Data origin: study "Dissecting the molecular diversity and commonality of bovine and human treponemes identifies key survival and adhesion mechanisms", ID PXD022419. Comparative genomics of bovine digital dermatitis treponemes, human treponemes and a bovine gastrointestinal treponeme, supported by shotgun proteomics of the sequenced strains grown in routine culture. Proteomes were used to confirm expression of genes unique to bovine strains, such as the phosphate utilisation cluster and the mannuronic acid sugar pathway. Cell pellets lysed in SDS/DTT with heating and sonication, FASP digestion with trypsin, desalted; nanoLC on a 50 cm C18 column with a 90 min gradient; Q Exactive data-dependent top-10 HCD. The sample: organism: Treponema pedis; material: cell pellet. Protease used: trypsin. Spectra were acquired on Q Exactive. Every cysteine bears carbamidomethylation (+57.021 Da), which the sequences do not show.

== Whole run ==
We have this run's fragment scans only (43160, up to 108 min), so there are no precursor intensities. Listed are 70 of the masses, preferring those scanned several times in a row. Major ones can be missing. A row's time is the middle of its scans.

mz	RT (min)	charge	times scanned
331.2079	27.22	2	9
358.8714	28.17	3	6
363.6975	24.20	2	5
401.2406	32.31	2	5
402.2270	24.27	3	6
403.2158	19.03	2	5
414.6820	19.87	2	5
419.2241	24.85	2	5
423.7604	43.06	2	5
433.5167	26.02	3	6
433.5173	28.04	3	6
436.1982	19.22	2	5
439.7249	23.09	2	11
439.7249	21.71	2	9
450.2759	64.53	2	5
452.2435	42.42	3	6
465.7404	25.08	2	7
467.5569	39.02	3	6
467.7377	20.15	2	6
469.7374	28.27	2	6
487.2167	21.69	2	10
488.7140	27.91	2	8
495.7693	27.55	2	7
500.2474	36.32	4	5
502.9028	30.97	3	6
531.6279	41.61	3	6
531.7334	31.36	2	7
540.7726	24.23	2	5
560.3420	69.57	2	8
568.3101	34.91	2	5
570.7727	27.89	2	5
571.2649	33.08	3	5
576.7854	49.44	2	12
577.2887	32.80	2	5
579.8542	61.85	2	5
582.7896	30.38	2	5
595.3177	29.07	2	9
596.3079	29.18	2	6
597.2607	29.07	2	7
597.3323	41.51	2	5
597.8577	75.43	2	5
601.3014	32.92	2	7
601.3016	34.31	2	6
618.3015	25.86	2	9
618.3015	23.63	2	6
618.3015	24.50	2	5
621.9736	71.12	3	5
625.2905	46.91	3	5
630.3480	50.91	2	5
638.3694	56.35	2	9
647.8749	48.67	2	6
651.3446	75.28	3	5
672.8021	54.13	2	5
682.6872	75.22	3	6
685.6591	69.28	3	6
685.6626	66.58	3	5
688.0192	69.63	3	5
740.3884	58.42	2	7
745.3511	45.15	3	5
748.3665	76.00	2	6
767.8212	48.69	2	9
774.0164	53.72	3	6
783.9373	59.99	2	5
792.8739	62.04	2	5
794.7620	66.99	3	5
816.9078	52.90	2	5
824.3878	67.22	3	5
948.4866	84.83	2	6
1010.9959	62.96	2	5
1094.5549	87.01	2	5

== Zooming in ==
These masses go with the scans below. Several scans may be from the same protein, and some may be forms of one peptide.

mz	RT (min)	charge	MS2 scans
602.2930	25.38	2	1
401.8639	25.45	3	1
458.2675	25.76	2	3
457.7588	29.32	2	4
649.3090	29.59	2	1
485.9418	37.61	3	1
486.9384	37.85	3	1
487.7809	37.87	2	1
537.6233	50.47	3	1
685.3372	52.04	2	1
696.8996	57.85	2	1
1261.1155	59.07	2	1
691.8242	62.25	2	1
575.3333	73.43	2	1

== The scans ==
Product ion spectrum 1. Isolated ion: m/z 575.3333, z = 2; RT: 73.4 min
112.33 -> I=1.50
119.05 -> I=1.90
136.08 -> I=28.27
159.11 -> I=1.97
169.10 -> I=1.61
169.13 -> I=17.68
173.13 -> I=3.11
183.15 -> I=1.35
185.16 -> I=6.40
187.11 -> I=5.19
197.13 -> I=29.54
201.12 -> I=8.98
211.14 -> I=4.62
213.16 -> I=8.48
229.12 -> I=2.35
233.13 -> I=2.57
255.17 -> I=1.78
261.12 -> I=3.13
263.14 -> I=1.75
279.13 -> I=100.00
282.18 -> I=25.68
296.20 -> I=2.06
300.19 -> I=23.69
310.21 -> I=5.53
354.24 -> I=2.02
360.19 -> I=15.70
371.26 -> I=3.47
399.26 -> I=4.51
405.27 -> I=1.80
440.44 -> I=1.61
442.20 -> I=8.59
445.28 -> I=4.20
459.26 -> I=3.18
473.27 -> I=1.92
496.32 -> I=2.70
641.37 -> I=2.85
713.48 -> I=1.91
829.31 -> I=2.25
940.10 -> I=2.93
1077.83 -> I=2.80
Candidate: VSLVLPVYPY
Estimated confidence: 99%
Lower-ranked matches: none
Source protein: ribose-phosphate diphosphokinase (prs, S5ZSN3, Treponema pedis)
Fragment matches:
* 136.08 = immonium Y
* 159.11 = a2
* 169.10 = b2-H2O
* 169.13 = internal PV-CO
* 173.13 = internal SL-CO
* 183.15 = internal LP-CO
* 185.16 = internal LV-CO
* 187.11 = b2
* 197.13 = internal PV
* 201.12 = internal SL
* 211.14 = internal LP
* 213.16 = internal LV
* 261.12 = y2-H2O
* 263.14 = internal VY
* 279.13 = y2
* 282.18 = b3-H2O
* 300.19 = b3
* 310.21 = internal VLP
* 360.19 = internal PVY
* 371.26 = a4
* 399.26 = b4
* 442.20 = y3
* 473.27 = internal LPVY

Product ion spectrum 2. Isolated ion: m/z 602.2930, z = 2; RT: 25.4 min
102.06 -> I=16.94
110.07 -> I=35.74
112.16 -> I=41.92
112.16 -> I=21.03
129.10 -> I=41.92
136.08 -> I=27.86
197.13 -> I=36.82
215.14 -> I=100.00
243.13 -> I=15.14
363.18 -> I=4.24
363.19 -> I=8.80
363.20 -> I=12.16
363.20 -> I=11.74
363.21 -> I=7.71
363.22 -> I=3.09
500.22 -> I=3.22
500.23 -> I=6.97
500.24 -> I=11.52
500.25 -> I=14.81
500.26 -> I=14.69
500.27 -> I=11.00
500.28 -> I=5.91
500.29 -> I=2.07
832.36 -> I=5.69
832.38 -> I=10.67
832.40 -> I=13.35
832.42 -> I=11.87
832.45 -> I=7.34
Candidate: EIENAFHSTR
Estimated confidence: 90%
Lower-ranked matches: none
Source protein: ribose-phosphate diphosphokinase (prs, S5ZSN3, Treponema pedis)
Fragment matches:
* 102.06 = a1
* 110.07 = immonium H
* 215.14 = a2
* 243.13 = b2
* 363.20 = y3
* 500.25 = y4
* 832.40 = y7

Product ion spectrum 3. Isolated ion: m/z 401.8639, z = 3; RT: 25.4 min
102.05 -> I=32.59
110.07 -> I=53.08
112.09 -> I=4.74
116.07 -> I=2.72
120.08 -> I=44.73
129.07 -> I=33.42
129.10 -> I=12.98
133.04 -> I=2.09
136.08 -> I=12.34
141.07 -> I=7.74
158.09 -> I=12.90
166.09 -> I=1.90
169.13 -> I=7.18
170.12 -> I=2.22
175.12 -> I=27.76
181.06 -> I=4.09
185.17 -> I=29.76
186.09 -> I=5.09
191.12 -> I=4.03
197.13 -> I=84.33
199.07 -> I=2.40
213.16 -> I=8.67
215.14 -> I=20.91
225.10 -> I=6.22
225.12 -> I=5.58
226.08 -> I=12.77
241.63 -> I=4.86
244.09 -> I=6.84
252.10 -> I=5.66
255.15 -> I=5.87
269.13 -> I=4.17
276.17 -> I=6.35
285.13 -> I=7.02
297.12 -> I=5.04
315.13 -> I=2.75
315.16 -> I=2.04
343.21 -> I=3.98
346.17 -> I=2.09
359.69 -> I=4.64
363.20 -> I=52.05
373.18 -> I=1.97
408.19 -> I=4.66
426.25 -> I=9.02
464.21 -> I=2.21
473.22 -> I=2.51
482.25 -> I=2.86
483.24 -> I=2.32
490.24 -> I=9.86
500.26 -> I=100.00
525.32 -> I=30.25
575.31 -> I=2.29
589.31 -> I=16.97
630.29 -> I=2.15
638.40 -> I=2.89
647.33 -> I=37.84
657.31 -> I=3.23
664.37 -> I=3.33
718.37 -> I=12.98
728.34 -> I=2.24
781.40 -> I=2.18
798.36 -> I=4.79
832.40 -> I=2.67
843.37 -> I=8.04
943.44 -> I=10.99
Same neutral mass as scan 2, at another charge and at about the same time. The peaks in common include scan 2's y3, y4 and y7.
Candidate: EIENAFHSTR
Estimated confidence: 99%
Lower-ranked matches: none
Source protein: ribose-phosphate diphosphokinase (prs, S5ZSN3, Treponema pedis)
Fragment matches:
* 102.05 = a1
* 110.07 = immonium H
* 112.09 = immonium R-NH3
* 120.08 = immonium F
* 158.09 = y1-NH3
* 175.12 = y1
* 186.09 = internal NA
* 215.14 = a2
* 225.10 = internal HS
* 225.12 = b2-H2O
* 226.08 = internal EN-H2O
* 241.63 = y4-H2O++
* 244.09 = internal EN
* 276.17 = y2
* 285.13 = internal FH
* 297.12 = internal ENA-H2O
* 315.13 = internal ENA
* 315.16 = y5-H2O++
* 346.17 = y3-NH3
* 359.69 = y6++
* 363.20 = y3
* 408.19 = y7-NH3++
* 473.22 = internal FHST
* 482.25 = y4-H2O
* 483.24 = y4-NH3
* 500.26 = y4
* 647.33 = y5
* 718.37 = y6
* 832.40 = y7
* 943.44 = y8-H2O

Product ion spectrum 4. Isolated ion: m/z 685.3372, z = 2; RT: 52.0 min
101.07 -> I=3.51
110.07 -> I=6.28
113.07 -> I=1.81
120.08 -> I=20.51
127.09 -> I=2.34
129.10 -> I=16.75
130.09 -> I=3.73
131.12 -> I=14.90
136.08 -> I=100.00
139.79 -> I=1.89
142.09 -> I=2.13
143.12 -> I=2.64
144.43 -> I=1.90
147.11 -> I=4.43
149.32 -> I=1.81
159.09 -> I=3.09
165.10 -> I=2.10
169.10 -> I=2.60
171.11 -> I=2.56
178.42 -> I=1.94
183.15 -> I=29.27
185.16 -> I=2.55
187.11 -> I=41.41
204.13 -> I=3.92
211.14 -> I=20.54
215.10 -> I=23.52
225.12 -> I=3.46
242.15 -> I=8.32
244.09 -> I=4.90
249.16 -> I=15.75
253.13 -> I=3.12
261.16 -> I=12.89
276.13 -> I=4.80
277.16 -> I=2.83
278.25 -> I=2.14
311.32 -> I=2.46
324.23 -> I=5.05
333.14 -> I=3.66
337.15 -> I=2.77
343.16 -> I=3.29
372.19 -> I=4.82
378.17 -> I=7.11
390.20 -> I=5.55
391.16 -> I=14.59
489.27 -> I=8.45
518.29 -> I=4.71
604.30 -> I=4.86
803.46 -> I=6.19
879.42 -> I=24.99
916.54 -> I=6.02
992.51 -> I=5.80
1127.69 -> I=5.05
Candidate: DVYIFQDVENK
Estimated confidence: 99%
Lower-ranked matches: none
Source protein: ribose-phosphate diphosphokinase (prs, S5ZSN3, Treponema pedis)
Fragment matches:
* 101.07 = immonium Q
* 120.08 = immonium F
* 129.10 = y1-H2O
* 130.09 = y1-NH3
* 136.08 = immonium Y
* 147.11 = y1
* 187.11 = a2
* 215.10 = b2
* 244.09 = internal QD
* 249.16 = internal YI-CO
* 261.16 = y2
* 276.13 = internal FQ
* 277.16 = internal YI
* 343.16 = internal QDV
* 372.19 = y3-H2O
* 378.17 = b3
* 390.20 = y3
* 391.16 = internal FQD
* 489.27 = y4
* 604.30 = y5
* 879.42 = y7
* 992.51 = y8

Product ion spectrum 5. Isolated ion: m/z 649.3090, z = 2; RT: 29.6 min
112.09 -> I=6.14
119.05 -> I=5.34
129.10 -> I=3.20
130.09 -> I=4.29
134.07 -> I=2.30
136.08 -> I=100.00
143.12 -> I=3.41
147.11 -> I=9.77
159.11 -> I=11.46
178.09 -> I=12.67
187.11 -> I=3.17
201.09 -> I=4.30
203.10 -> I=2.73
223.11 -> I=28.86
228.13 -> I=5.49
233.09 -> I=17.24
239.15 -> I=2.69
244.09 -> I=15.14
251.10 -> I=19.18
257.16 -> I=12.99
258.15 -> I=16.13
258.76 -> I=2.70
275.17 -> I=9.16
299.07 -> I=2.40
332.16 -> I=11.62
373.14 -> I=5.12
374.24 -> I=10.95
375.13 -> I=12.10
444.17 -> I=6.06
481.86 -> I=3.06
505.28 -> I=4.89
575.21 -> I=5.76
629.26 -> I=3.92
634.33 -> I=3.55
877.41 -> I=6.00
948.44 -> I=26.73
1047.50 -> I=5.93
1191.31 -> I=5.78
Candidate: YSVAENEMVQK
Estimated confidence: 99%
Lower-ranked matches: none
Source protein: ribose-phosphate diphosphokinase (prs, S5ZSN3, Treponema pedis)
Fragment matches:
* 129.10 = y1-H2O
* 130.09 = y1-NH3
* 136.08 = immonium Y
* 147.11 = y1
* 159.11 = internal SV-CO
* 187.11 = internal SV
* 201.09 = internal AE
* 223.11 = a2
* 228.13 = internal VQ
* 233.09 = b2-H2O
* 244.09 = internal EN
* 251.10 = b2
* 257.16 = y2-H2O
* 258.15 = y2-NH3
* 275.17 = y2
* 332.16 = b3-H2O
* 373.14 = internal ENE
* 374.24 = y3
* 375.13 = internal NEM
* 444.17 = internal AENE
* 505.28 = y4
* 634.33 = y5
* 877.41 = y7
* 948.44 = y8
* 1047.50 = y9

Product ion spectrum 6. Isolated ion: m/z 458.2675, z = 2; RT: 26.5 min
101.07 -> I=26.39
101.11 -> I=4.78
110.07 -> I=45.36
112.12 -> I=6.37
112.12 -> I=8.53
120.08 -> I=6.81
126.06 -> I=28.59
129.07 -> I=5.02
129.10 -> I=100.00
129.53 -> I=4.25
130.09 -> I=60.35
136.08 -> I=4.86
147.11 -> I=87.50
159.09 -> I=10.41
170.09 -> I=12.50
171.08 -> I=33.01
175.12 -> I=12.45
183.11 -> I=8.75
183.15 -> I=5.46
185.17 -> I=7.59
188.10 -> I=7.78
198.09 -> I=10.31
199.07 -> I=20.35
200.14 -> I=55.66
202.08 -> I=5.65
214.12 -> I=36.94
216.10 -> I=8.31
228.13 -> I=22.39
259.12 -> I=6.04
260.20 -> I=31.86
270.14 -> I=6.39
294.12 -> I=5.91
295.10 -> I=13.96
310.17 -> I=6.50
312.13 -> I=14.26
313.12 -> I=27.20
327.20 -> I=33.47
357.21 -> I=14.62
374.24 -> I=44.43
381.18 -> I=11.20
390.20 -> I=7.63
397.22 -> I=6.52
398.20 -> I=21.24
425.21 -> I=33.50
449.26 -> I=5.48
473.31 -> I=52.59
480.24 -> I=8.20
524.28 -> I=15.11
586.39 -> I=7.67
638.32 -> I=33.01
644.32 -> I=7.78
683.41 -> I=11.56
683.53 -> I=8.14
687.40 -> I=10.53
Candidate: QSNIVNIK
Estimated confidence: 99%
Lower-ranked matches: none
Source protein: ribose-phosphate diphosphokinase (prs, S5ZSN3, Treponema pedis)
Fragment matches:
* 101.07 = a1
* 101.11 = immonium K
* 129.10 = y1-H2O
* 130.09 = y1-NH3
* 147.11 = y1
* 188.10 = a2
* 198.09 = b2-H2O
* 199.07 = b2-NH3
* 200.14 = internal NI-CO
* 202.08 = internal SN
* 214.12 = internal VN
* 216.10 = b2
* 228.13 = internal NI
* 260.20 = y2
* 312.13 = b3-H2O
* 313.12 = b3-NH3
* 327.20 = internal NIV
* 357.21 = y3-NH3
* 374.24 = y3
* 425.21 = b4-H2O
* 449.26 = precursor-H2O++
* 473.31 = y4
* 524.28 = b5-H2O
* 586.39 = y5
* 638.32 = b6-H2O
* 683.41 = y6-NH3

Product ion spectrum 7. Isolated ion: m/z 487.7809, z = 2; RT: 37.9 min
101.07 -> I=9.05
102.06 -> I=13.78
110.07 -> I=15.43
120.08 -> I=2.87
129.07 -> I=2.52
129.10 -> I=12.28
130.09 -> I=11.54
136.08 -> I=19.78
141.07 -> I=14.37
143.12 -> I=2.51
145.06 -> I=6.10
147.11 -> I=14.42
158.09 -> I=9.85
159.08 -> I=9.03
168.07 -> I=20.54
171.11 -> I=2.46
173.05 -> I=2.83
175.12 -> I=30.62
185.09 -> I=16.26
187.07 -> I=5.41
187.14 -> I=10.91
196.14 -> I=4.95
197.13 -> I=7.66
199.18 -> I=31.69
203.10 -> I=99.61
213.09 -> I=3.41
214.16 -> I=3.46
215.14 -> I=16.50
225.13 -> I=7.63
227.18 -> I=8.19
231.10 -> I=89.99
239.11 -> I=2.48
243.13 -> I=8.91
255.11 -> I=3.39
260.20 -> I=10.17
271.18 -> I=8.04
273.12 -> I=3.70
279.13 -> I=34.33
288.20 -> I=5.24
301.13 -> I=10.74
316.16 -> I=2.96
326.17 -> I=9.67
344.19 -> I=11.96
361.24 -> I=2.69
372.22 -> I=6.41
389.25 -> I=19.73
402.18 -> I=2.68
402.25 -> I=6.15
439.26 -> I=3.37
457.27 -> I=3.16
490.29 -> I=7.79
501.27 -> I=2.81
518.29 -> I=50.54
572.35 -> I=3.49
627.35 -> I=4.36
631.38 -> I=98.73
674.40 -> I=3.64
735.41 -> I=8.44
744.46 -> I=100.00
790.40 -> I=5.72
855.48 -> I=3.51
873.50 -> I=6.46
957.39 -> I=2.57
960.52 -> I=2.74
Candidate: TEILETIR
Estimated confidence: 99%
Lower-ranked matches: none
Source protein: ribose-phosphate diphosphokinase (prs, S5ZSN3, Treponema pedis)
Fragment matches:
* 102.06 = immonium E
* 158.09 = y1-NH3
* 175.12 = y1
* 187.14 = internal TI-CO
* 197.13 = internal TI-H2O
* 199.18 = internal IL-CO
* 203.10 = a2
* 213.09 = b2-H2O
* 215.14 = internal TI
* 227.18 = internal IL
* 231.10 = b2
* 243.13 = internal EI
* 271.18 = y2-NH3
* 288.20 = y2
* 326.17 = b3-H2O
* 344.19 = b3
* 372.22 = y3-NH3
* 389.25 = y3
* 439.26 = b4-H2O
* 457.27 = b4
* 501.27 = y4-NH3
* 518.29 = y4
* 631.38 = y5
* 744.46 = y6
* 873.50 = y7

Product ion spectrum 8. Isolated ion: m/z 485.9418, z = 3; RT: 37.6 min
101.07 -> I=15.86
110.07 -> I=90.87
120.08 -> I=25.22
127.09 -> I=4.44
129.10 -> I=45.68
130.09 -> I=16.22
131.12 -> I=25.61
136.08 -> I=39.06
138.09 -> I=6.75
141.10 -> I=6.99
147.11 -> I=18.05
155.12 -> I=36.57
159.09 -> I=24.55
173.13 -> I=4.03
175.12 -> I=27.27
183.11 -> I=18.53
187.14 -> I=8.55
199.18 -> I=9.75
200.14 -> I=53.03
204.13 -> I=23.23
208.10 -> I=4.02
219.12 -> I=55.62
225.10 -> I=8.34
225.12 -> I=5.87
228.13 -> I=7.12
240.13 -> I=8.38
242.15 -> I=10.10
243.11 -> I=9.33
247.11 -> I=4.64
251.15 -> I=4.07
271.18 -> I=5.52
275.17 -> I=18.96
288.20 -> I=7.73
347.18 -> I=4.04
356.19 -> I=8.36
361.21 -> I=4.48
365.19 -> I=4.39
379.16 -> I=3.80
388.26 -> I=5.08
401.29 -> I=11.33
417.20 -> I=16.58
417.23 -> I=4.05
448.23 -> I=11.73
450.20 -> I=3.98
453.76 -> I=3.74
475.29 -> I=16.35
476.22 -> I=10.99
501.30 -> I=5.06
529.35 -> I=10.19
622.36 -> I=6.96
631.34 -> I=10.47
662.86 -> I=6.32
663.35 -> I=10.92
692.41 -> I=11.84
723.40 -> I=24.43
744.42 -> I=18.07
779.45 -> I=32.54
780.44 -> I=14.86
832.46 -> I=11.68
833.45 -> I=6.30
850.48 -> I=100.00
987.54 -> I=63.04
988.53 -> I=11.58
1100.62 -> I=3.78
Candidate: LQNLHASYQIIR
Estimated confidence: 99%
Lower-ranked matches: none
Source protein: ribose-phosphate diphosphokinase (prs, S5ZSN3, Treponema pedis)
Fragment matches:
* 101.07 = immonium Q
* 110.07 = immonium H
* 136.08 = immonium Y
* 175.12 = y1
* 200.14 = internal NL-CO
* 225.12 = b2-NH3
* 228.13 = internal NL
* 242.15 = b2
* 243.11 = internal QN
* 251.15 = internal LH
* 271.18 = y2-NH3
* 288.20 = y2
* 356.19 = b3
* 365.19 = internal NLH
* 379.16 = internal SYQ
* 401.29 = y3
* 417.23 = y7-NH3++
* 450.20 = internal ASYQ
* 529.35 = y4
* 662.86 = y11-H2O++
* 663.35 = y11-NH3++
* 692.41 = y5
* 779.45 = y6
* 832.46 = y7-H2O
* 833.45 = y7-NH3
* 850.48 = y7
* 987.54 = y8
* 1100.62 = y9

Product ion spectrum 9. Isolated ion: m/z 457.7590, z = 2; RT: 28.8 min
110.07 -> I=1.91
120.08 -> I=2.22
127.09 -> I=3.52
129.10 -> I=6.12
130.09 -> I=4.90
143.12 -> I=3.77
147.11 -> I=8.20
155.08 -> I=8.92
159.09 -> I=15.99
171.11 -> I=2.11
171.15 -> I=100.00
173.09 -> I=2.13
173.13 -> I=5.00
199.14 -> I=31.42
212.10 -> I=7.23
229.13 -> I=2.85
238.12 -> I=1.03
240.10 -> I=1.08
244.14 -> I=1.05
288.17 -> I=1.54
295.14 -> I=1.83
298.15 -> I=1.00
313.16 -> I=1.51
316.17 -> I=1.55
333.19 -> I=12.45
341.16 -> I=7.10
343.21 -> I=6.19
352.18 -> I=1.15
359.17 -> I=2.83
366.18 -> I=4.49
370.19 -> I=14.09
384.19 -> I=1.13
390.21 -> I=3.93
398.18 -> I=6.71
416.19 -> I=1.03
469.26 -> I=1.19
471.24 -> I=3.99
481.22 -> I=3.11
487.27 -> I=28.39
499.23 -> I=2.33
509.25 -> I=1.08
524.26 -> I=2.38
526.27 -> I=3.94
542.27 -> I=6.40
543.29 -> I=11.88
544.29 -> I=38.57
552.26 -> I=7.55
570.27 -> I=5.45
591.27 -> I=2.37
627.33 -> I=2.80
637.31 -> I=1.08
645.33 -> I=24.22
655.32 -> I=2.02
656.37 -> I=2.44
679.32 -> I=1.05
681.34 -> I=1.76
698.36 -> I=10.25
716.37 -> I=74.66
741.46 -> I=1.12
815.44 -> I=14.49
Candidate: KYHPELK
Estimated confidence: 30%
Lower-ranked matches: none
Source protein: HD domain-containing protein (SAMN04487977_10322, A0A1H9E4Z1, Treponema bryantii), if the peptide is right
Fragment matches:
* 110.07 = immonium H
* 129.10 = y1-H2O
* 130.09 = y1-NH3
* 147.11 = y1
* 509.25 = b4-NH3
* 526.27 = b4
* 627.33 = a5
* 637.31 = b5-H2O
* 655.32 = b5

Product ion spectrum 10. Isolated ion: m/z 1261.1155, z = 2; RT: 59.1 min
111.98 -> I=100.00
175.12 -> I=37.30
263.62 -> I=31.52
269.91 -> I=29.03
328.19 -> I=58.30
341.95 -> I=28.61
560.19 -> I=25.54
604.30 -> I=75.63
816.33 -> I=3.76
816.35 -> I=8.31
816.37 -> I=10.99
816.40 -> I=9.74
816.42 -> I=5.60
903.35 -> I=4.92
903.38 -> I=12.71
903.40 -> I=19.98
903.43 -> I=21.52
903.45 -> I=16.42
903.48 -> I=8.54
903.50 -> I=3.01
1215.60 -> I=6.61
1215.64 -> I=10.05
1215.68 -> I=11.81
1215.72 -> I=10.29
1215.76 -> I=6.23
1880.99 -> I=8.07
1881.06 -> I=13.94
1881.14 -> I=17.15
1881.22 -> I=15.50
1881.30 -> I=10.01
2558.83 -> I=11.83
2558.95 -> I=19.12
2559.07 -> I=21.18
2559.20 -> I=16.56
Candidate: IVDLSADSNEEFVVVSPDSGAVDR isolated at M+1
Estimated confidence: 60%
Lower-ranked matches: none
Source protein: ribose-phosphate diphosphokinase (prs, S5ZSN3, Treponema pedis), if the peptide is right
Fragment matches:
* 175.12 = y1
* 328.19 = b3
* 604.30 = y6
* 816.37 = y8
* 903.43 = y9

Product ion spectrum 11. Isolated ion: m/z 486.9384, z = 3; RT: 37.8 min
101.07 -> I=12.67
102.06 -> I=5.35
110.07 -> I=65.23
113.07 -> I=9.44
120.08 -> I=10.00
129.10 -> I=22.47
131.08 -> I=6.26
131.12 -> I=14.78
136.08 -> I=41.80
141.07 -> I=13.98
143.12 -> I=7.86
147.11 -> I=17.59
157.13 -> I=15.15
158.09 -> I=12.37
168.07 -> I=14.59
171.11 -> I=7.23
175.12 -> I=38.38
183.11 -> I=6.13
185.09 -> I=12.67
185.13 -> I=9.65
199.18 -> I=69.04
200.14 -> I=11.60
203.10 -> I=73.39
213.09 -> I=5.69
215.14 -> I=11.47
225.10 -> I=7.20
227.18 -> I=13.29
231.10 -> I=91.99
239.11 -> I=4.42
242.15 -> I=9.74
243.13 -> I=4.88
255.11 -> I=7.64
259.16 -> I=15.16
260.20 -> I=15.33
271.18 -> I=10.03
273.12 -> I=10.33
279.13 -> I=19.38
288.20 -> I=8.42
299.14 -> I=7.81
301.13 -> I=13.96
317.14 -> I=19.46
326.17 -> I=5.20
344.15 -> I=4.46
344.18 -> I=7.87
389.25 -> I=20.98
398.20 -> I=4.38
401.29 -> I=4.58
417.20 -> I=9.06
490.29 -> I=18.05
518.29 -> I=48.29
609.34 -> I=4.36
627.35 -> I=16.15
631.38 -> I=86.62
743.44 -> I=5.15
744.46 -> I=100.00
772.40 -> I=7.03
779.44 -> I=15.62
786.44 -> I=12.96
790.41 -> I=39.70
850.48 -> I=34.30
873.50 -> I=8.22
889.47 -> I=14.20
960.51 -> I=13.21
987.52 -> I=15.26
Candidate: IIGTNAVYHTELK
Estimated confidence: 99%
Lower-ranked matches: none
Source protein: ribose-phosphate diphosphokinase (prs, S5ZSN3, Treponema pedis)
Fragment matches:
* 102.06 = immonium E
* 110.07 = immonium H
* 129.10 = y1-H2O
* 136.08 = immonium Y
* 147.11 = y1
* 199.18 = a2
* 227.18 = b2
* 255.11 = internal GTN-H2O
* 260.20 = y2
* 273.12 = internal GTN
* 490.29 = y4
* 609.34 = y5-H2O
* 627.35 = y5
* 772.40 = y6-H2O
* 790.41 = y6
* 889.47 = y7
* 960.51 = y8
Likely interfering peptide: TEILETIR, charge 2, m/z 487.78; its peaks: y1 175.12, b2 231.10, y2 288.20, b3 344.18, y3 389.25, y4 518.29, y5 631.38, y6 744.46, y7 873.50

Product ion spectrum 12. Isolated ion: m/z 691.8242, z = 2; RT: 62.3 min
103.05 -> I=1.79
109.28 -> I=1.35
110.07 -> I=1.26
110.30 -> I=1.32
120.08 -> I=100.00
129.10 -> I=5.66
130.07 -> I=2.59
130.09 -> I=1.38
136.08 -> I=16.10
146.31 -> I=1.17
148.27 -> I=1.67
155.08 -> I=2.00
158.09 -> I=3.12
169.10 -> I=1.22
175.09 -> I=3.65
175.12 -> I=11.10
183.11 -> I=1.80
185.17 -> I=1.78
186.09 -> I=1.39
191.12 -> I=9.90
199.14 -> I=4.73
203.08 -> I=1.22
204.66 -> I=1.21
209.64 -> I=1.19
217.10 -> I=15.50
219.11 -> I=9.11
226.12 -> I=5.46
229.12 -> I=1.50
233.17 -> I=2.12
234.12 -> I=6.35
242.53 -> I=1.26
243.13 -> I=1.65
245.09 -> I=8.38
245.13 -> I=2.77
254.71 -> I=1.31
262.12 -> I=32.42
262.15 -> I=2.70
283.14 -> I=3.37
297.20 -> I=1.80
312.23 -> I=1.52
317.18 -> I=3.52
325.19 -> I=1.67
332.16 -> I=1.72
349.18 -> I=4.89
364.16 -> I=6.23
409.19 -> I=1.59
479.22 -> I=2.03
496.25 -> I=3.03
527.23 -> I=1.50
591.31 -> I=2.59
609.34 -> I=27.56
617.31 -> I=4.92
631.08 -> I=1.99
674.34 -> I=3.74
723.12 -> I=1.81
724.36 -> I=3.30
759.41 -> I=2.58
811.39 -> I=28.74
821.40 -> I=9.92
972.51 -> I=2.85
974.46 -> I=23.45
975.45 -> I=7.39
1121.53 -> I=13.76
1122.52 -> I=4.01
Candidate: FNFYSDLFSSR
Estimated confidence: 99%
Lower-ranked matches: none
Source protein: ribose-phosphate diphosphokinase (prs, S5ZSN3, Treponema pedis)
Fragment matches:
* 120.08 = immonium F
* 136.08 = immonium Y
* 158.09 = y1-NH3
* 175.12 = y1
* 229.12 = internal DL
* 234.12 = a2
* 245.09 = b2-NH3
* 245.13 = y2-NH3
* 262.12 = b2
* 262.15 = y2
* 332.16 = y3-NH3
* 349.18 = y3
* 479.22 = y4-NH3
* 496.25 = y4
* 609.34 = y5
* 724.36 = y6
* 811.39 = y7
* 974.46 = y8
* 1121.53 = y9

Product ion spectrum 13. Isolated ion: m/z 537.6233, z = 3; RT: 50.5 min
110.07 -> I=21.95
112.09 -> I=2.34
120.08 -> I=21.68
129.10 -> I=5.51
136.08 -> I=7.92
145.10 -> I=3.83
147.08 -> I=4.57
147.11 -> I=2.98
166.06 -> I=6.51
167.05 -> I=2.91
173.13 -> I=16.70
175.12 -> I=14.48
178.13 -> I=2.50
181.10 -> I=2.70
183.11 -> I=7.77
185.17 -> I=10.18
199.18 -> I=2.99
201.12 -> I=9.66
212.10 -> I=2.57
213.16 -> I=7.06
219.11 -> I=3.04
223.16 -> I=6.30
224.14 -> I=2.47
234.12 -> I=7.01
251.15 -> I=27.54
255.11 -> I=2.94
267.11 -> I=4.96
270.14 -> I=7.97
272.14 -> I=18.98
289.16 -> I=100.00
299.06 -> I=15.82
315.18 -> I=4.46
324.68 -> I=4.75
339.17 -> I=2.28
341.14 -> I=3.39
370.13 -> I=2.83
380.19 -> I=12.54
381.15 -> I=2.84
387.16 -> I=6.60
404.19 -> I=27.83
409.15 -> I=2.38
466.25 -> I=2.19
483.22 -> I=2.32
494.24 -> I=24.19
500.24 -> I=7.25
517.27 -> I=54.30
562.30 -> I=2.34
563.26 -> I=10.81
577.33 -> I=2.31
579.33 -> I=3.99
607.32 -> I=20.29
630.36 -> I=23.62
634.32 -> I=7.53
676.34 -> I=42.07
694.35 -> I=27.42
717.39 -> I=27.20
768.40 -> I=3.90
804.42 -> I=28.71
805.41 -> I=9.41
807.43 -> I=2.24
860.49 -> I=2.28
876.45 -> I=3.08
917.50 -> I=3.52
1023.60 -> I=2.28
Candidate: LHENLSLSSLLDNR
Estimated confidence: 99%
Lower-ranked matches: none
Source protein: ribose-phosphate diphosphokinase (prs, S5ZSN3, Treponema pedis)
Fragment matches:
* 110.07 = immonium H
* 112.09 = immonium R-NH3
* 173.13 = internal LS-CO
* 175.12 = y1
* 183.11 = internal LS-H2O
* 201.12 = internal LS
* 223.16 = a2
* 251.15 = b2
* 267.11 = internal HE
* 272.14 = y2-NH3
* 289.16 = y2
* 380.19 = b3
* 381.15 = internal HEN
* 387.16 = y3-NH3
* 404.19 = y3
* 494.24 = b4
* 500.24 = y4-NH3
* 517.27 = y4
* 579.33 = a5
* 607.32 = b5
* 630.36 = y5
* 676.34 = b6-H2O
* 694.35 = b6
* 717.39 = y6
* 804.42 = y7
* 807.43 = b7
* 876.45 = b8-H2O
* 917.50 = y8

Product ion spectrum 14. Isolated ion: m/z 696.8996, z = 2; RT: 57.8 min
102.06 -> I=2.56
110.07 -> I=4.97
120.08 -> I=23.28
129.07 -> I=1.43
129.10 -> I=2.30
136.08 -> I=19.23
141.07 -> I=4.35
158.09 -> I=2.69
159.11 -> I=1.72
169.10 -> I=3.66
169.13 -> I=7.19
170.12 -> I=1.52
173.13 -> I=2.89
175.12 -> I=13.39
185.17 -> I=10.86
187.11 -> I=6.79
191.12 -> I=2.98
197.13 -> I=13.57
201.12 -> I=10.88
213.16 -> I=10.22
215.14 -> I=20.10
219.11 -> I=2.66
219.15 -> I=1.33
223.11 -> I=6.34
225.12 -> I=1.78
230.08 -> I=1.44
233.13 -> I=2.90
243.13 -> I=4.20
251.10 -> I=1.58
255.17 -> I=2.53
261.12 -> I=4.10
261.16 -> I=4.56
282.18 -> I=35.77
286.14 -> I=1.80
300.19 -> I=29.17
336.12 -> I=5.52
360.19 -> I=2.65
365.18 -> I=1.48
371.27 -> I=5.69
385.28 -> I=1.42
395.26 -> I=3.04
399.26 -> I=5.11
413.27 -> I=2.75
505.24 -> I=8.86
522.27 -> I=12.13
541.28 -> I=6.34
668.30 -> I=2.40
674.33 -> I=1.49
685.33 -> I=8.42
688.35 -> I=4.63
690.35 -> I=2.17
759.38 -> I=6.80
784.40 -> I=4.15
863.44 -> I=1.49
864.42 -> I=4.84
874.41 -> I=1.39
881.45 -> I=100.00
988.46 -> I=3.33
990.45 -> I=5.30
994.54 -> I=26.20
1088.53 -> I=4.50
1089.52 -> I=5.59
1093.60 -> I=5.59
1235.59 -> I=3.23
Relative to scan 1, the neutral mass is about 243.13 Da heavier. Recurring here: that scan's b2, b3 and b4. Moved by the same mass: scan 1's y2 to 522.27 (y4 here), y3 to 685.33 (y5 here).
Candidate: VSLVLPVYPYSR
Estimated confidence: 99%
Lower-ranked matches: none
Source protein: ribose-phosphate diphosphokinase (prs, S5ZSN3, Treponema pedis)
Fragment matches:
* 136.08 = immonium Y
* 158.09 = y1-NH3
* 159.11 = a2
* 169.10 = b2-H2O
* 169.13 = internal PV-CO
* 173.13 = internal SL-CO
* 175.12 = y1
* 185.17 = internal LV-CO
* 187.11 = b2
* 197.13 = internal PV
* 201.12 = internal SL
* 213.16 = internal LV
* 223.11 = internal YS-CO
* 233.13 = internal YP-CO
* 251.10 = internal YS
* 261.12 = internal YP
* 282.18 = b3-H2O
* 300.19 = b3
* 360.19 = internal PVY
* 371.27 = a4
* 399.26 = b4
* 413.27 = internal SLVL
* 505.24 = y4-NH3
* 522.27 = y4
* 668.30 = y5-NH3
* 685.33 = y5
* 784.40 = y6
* 863.44 = y7-H2O
* 864.42 = y7-NH3
* 881.45 = y7
* 994.54 = y8
* 1093.60 = y9

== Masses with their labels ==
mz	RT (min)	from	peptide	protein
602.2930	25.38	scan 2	EIENAFHSTR	prs
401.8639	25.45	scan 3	EIENAFHSTR	prs
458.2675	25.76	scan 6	QSNIVNIK	prs
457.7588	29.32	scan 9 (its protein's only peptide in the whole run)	KYHPELK (only a guess)	HD domain-containing protein (A0A1H9E4Z1), if the peptide is right (rests on one peptide)
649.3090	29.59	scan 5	YSVAENEMVQK	prs
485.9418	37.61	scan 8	LQNLHASYQIIR	prs
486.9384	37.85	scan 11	IIGTNAVYHTELK	prs
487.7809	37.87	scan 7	TEILETIR	prs
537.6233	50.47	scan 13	LHENLSLSSLLDNR	prs
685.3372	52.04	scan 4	DVYIFQDVENK	prs
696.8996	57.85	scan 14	VSLVLPVYPYSR	prs
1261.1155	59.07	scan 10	IVDLSADSNEEFVVVSPDSGAVDR isolated at M+1 (uncertain)	prs, if the peptide is right
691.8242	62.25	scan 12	FNFYSDLFSSR	prs
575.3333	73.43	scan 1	VSLVLPVYPY	prs

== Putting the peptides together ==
- Scans 1, 2, 3, 4, 5, 6, 7, 8, 11, 12, 13 and 14: 11 peptides of ribose-phosphate diphosphokinase (prs, S5ZSN3, Treponema pedis). These scans cover residues 46-67, 98-105, 108-118, 156-167, 203-224, 282-289, 356-368 and 389-402 of its 417 residues. Scan 10 may belong here too.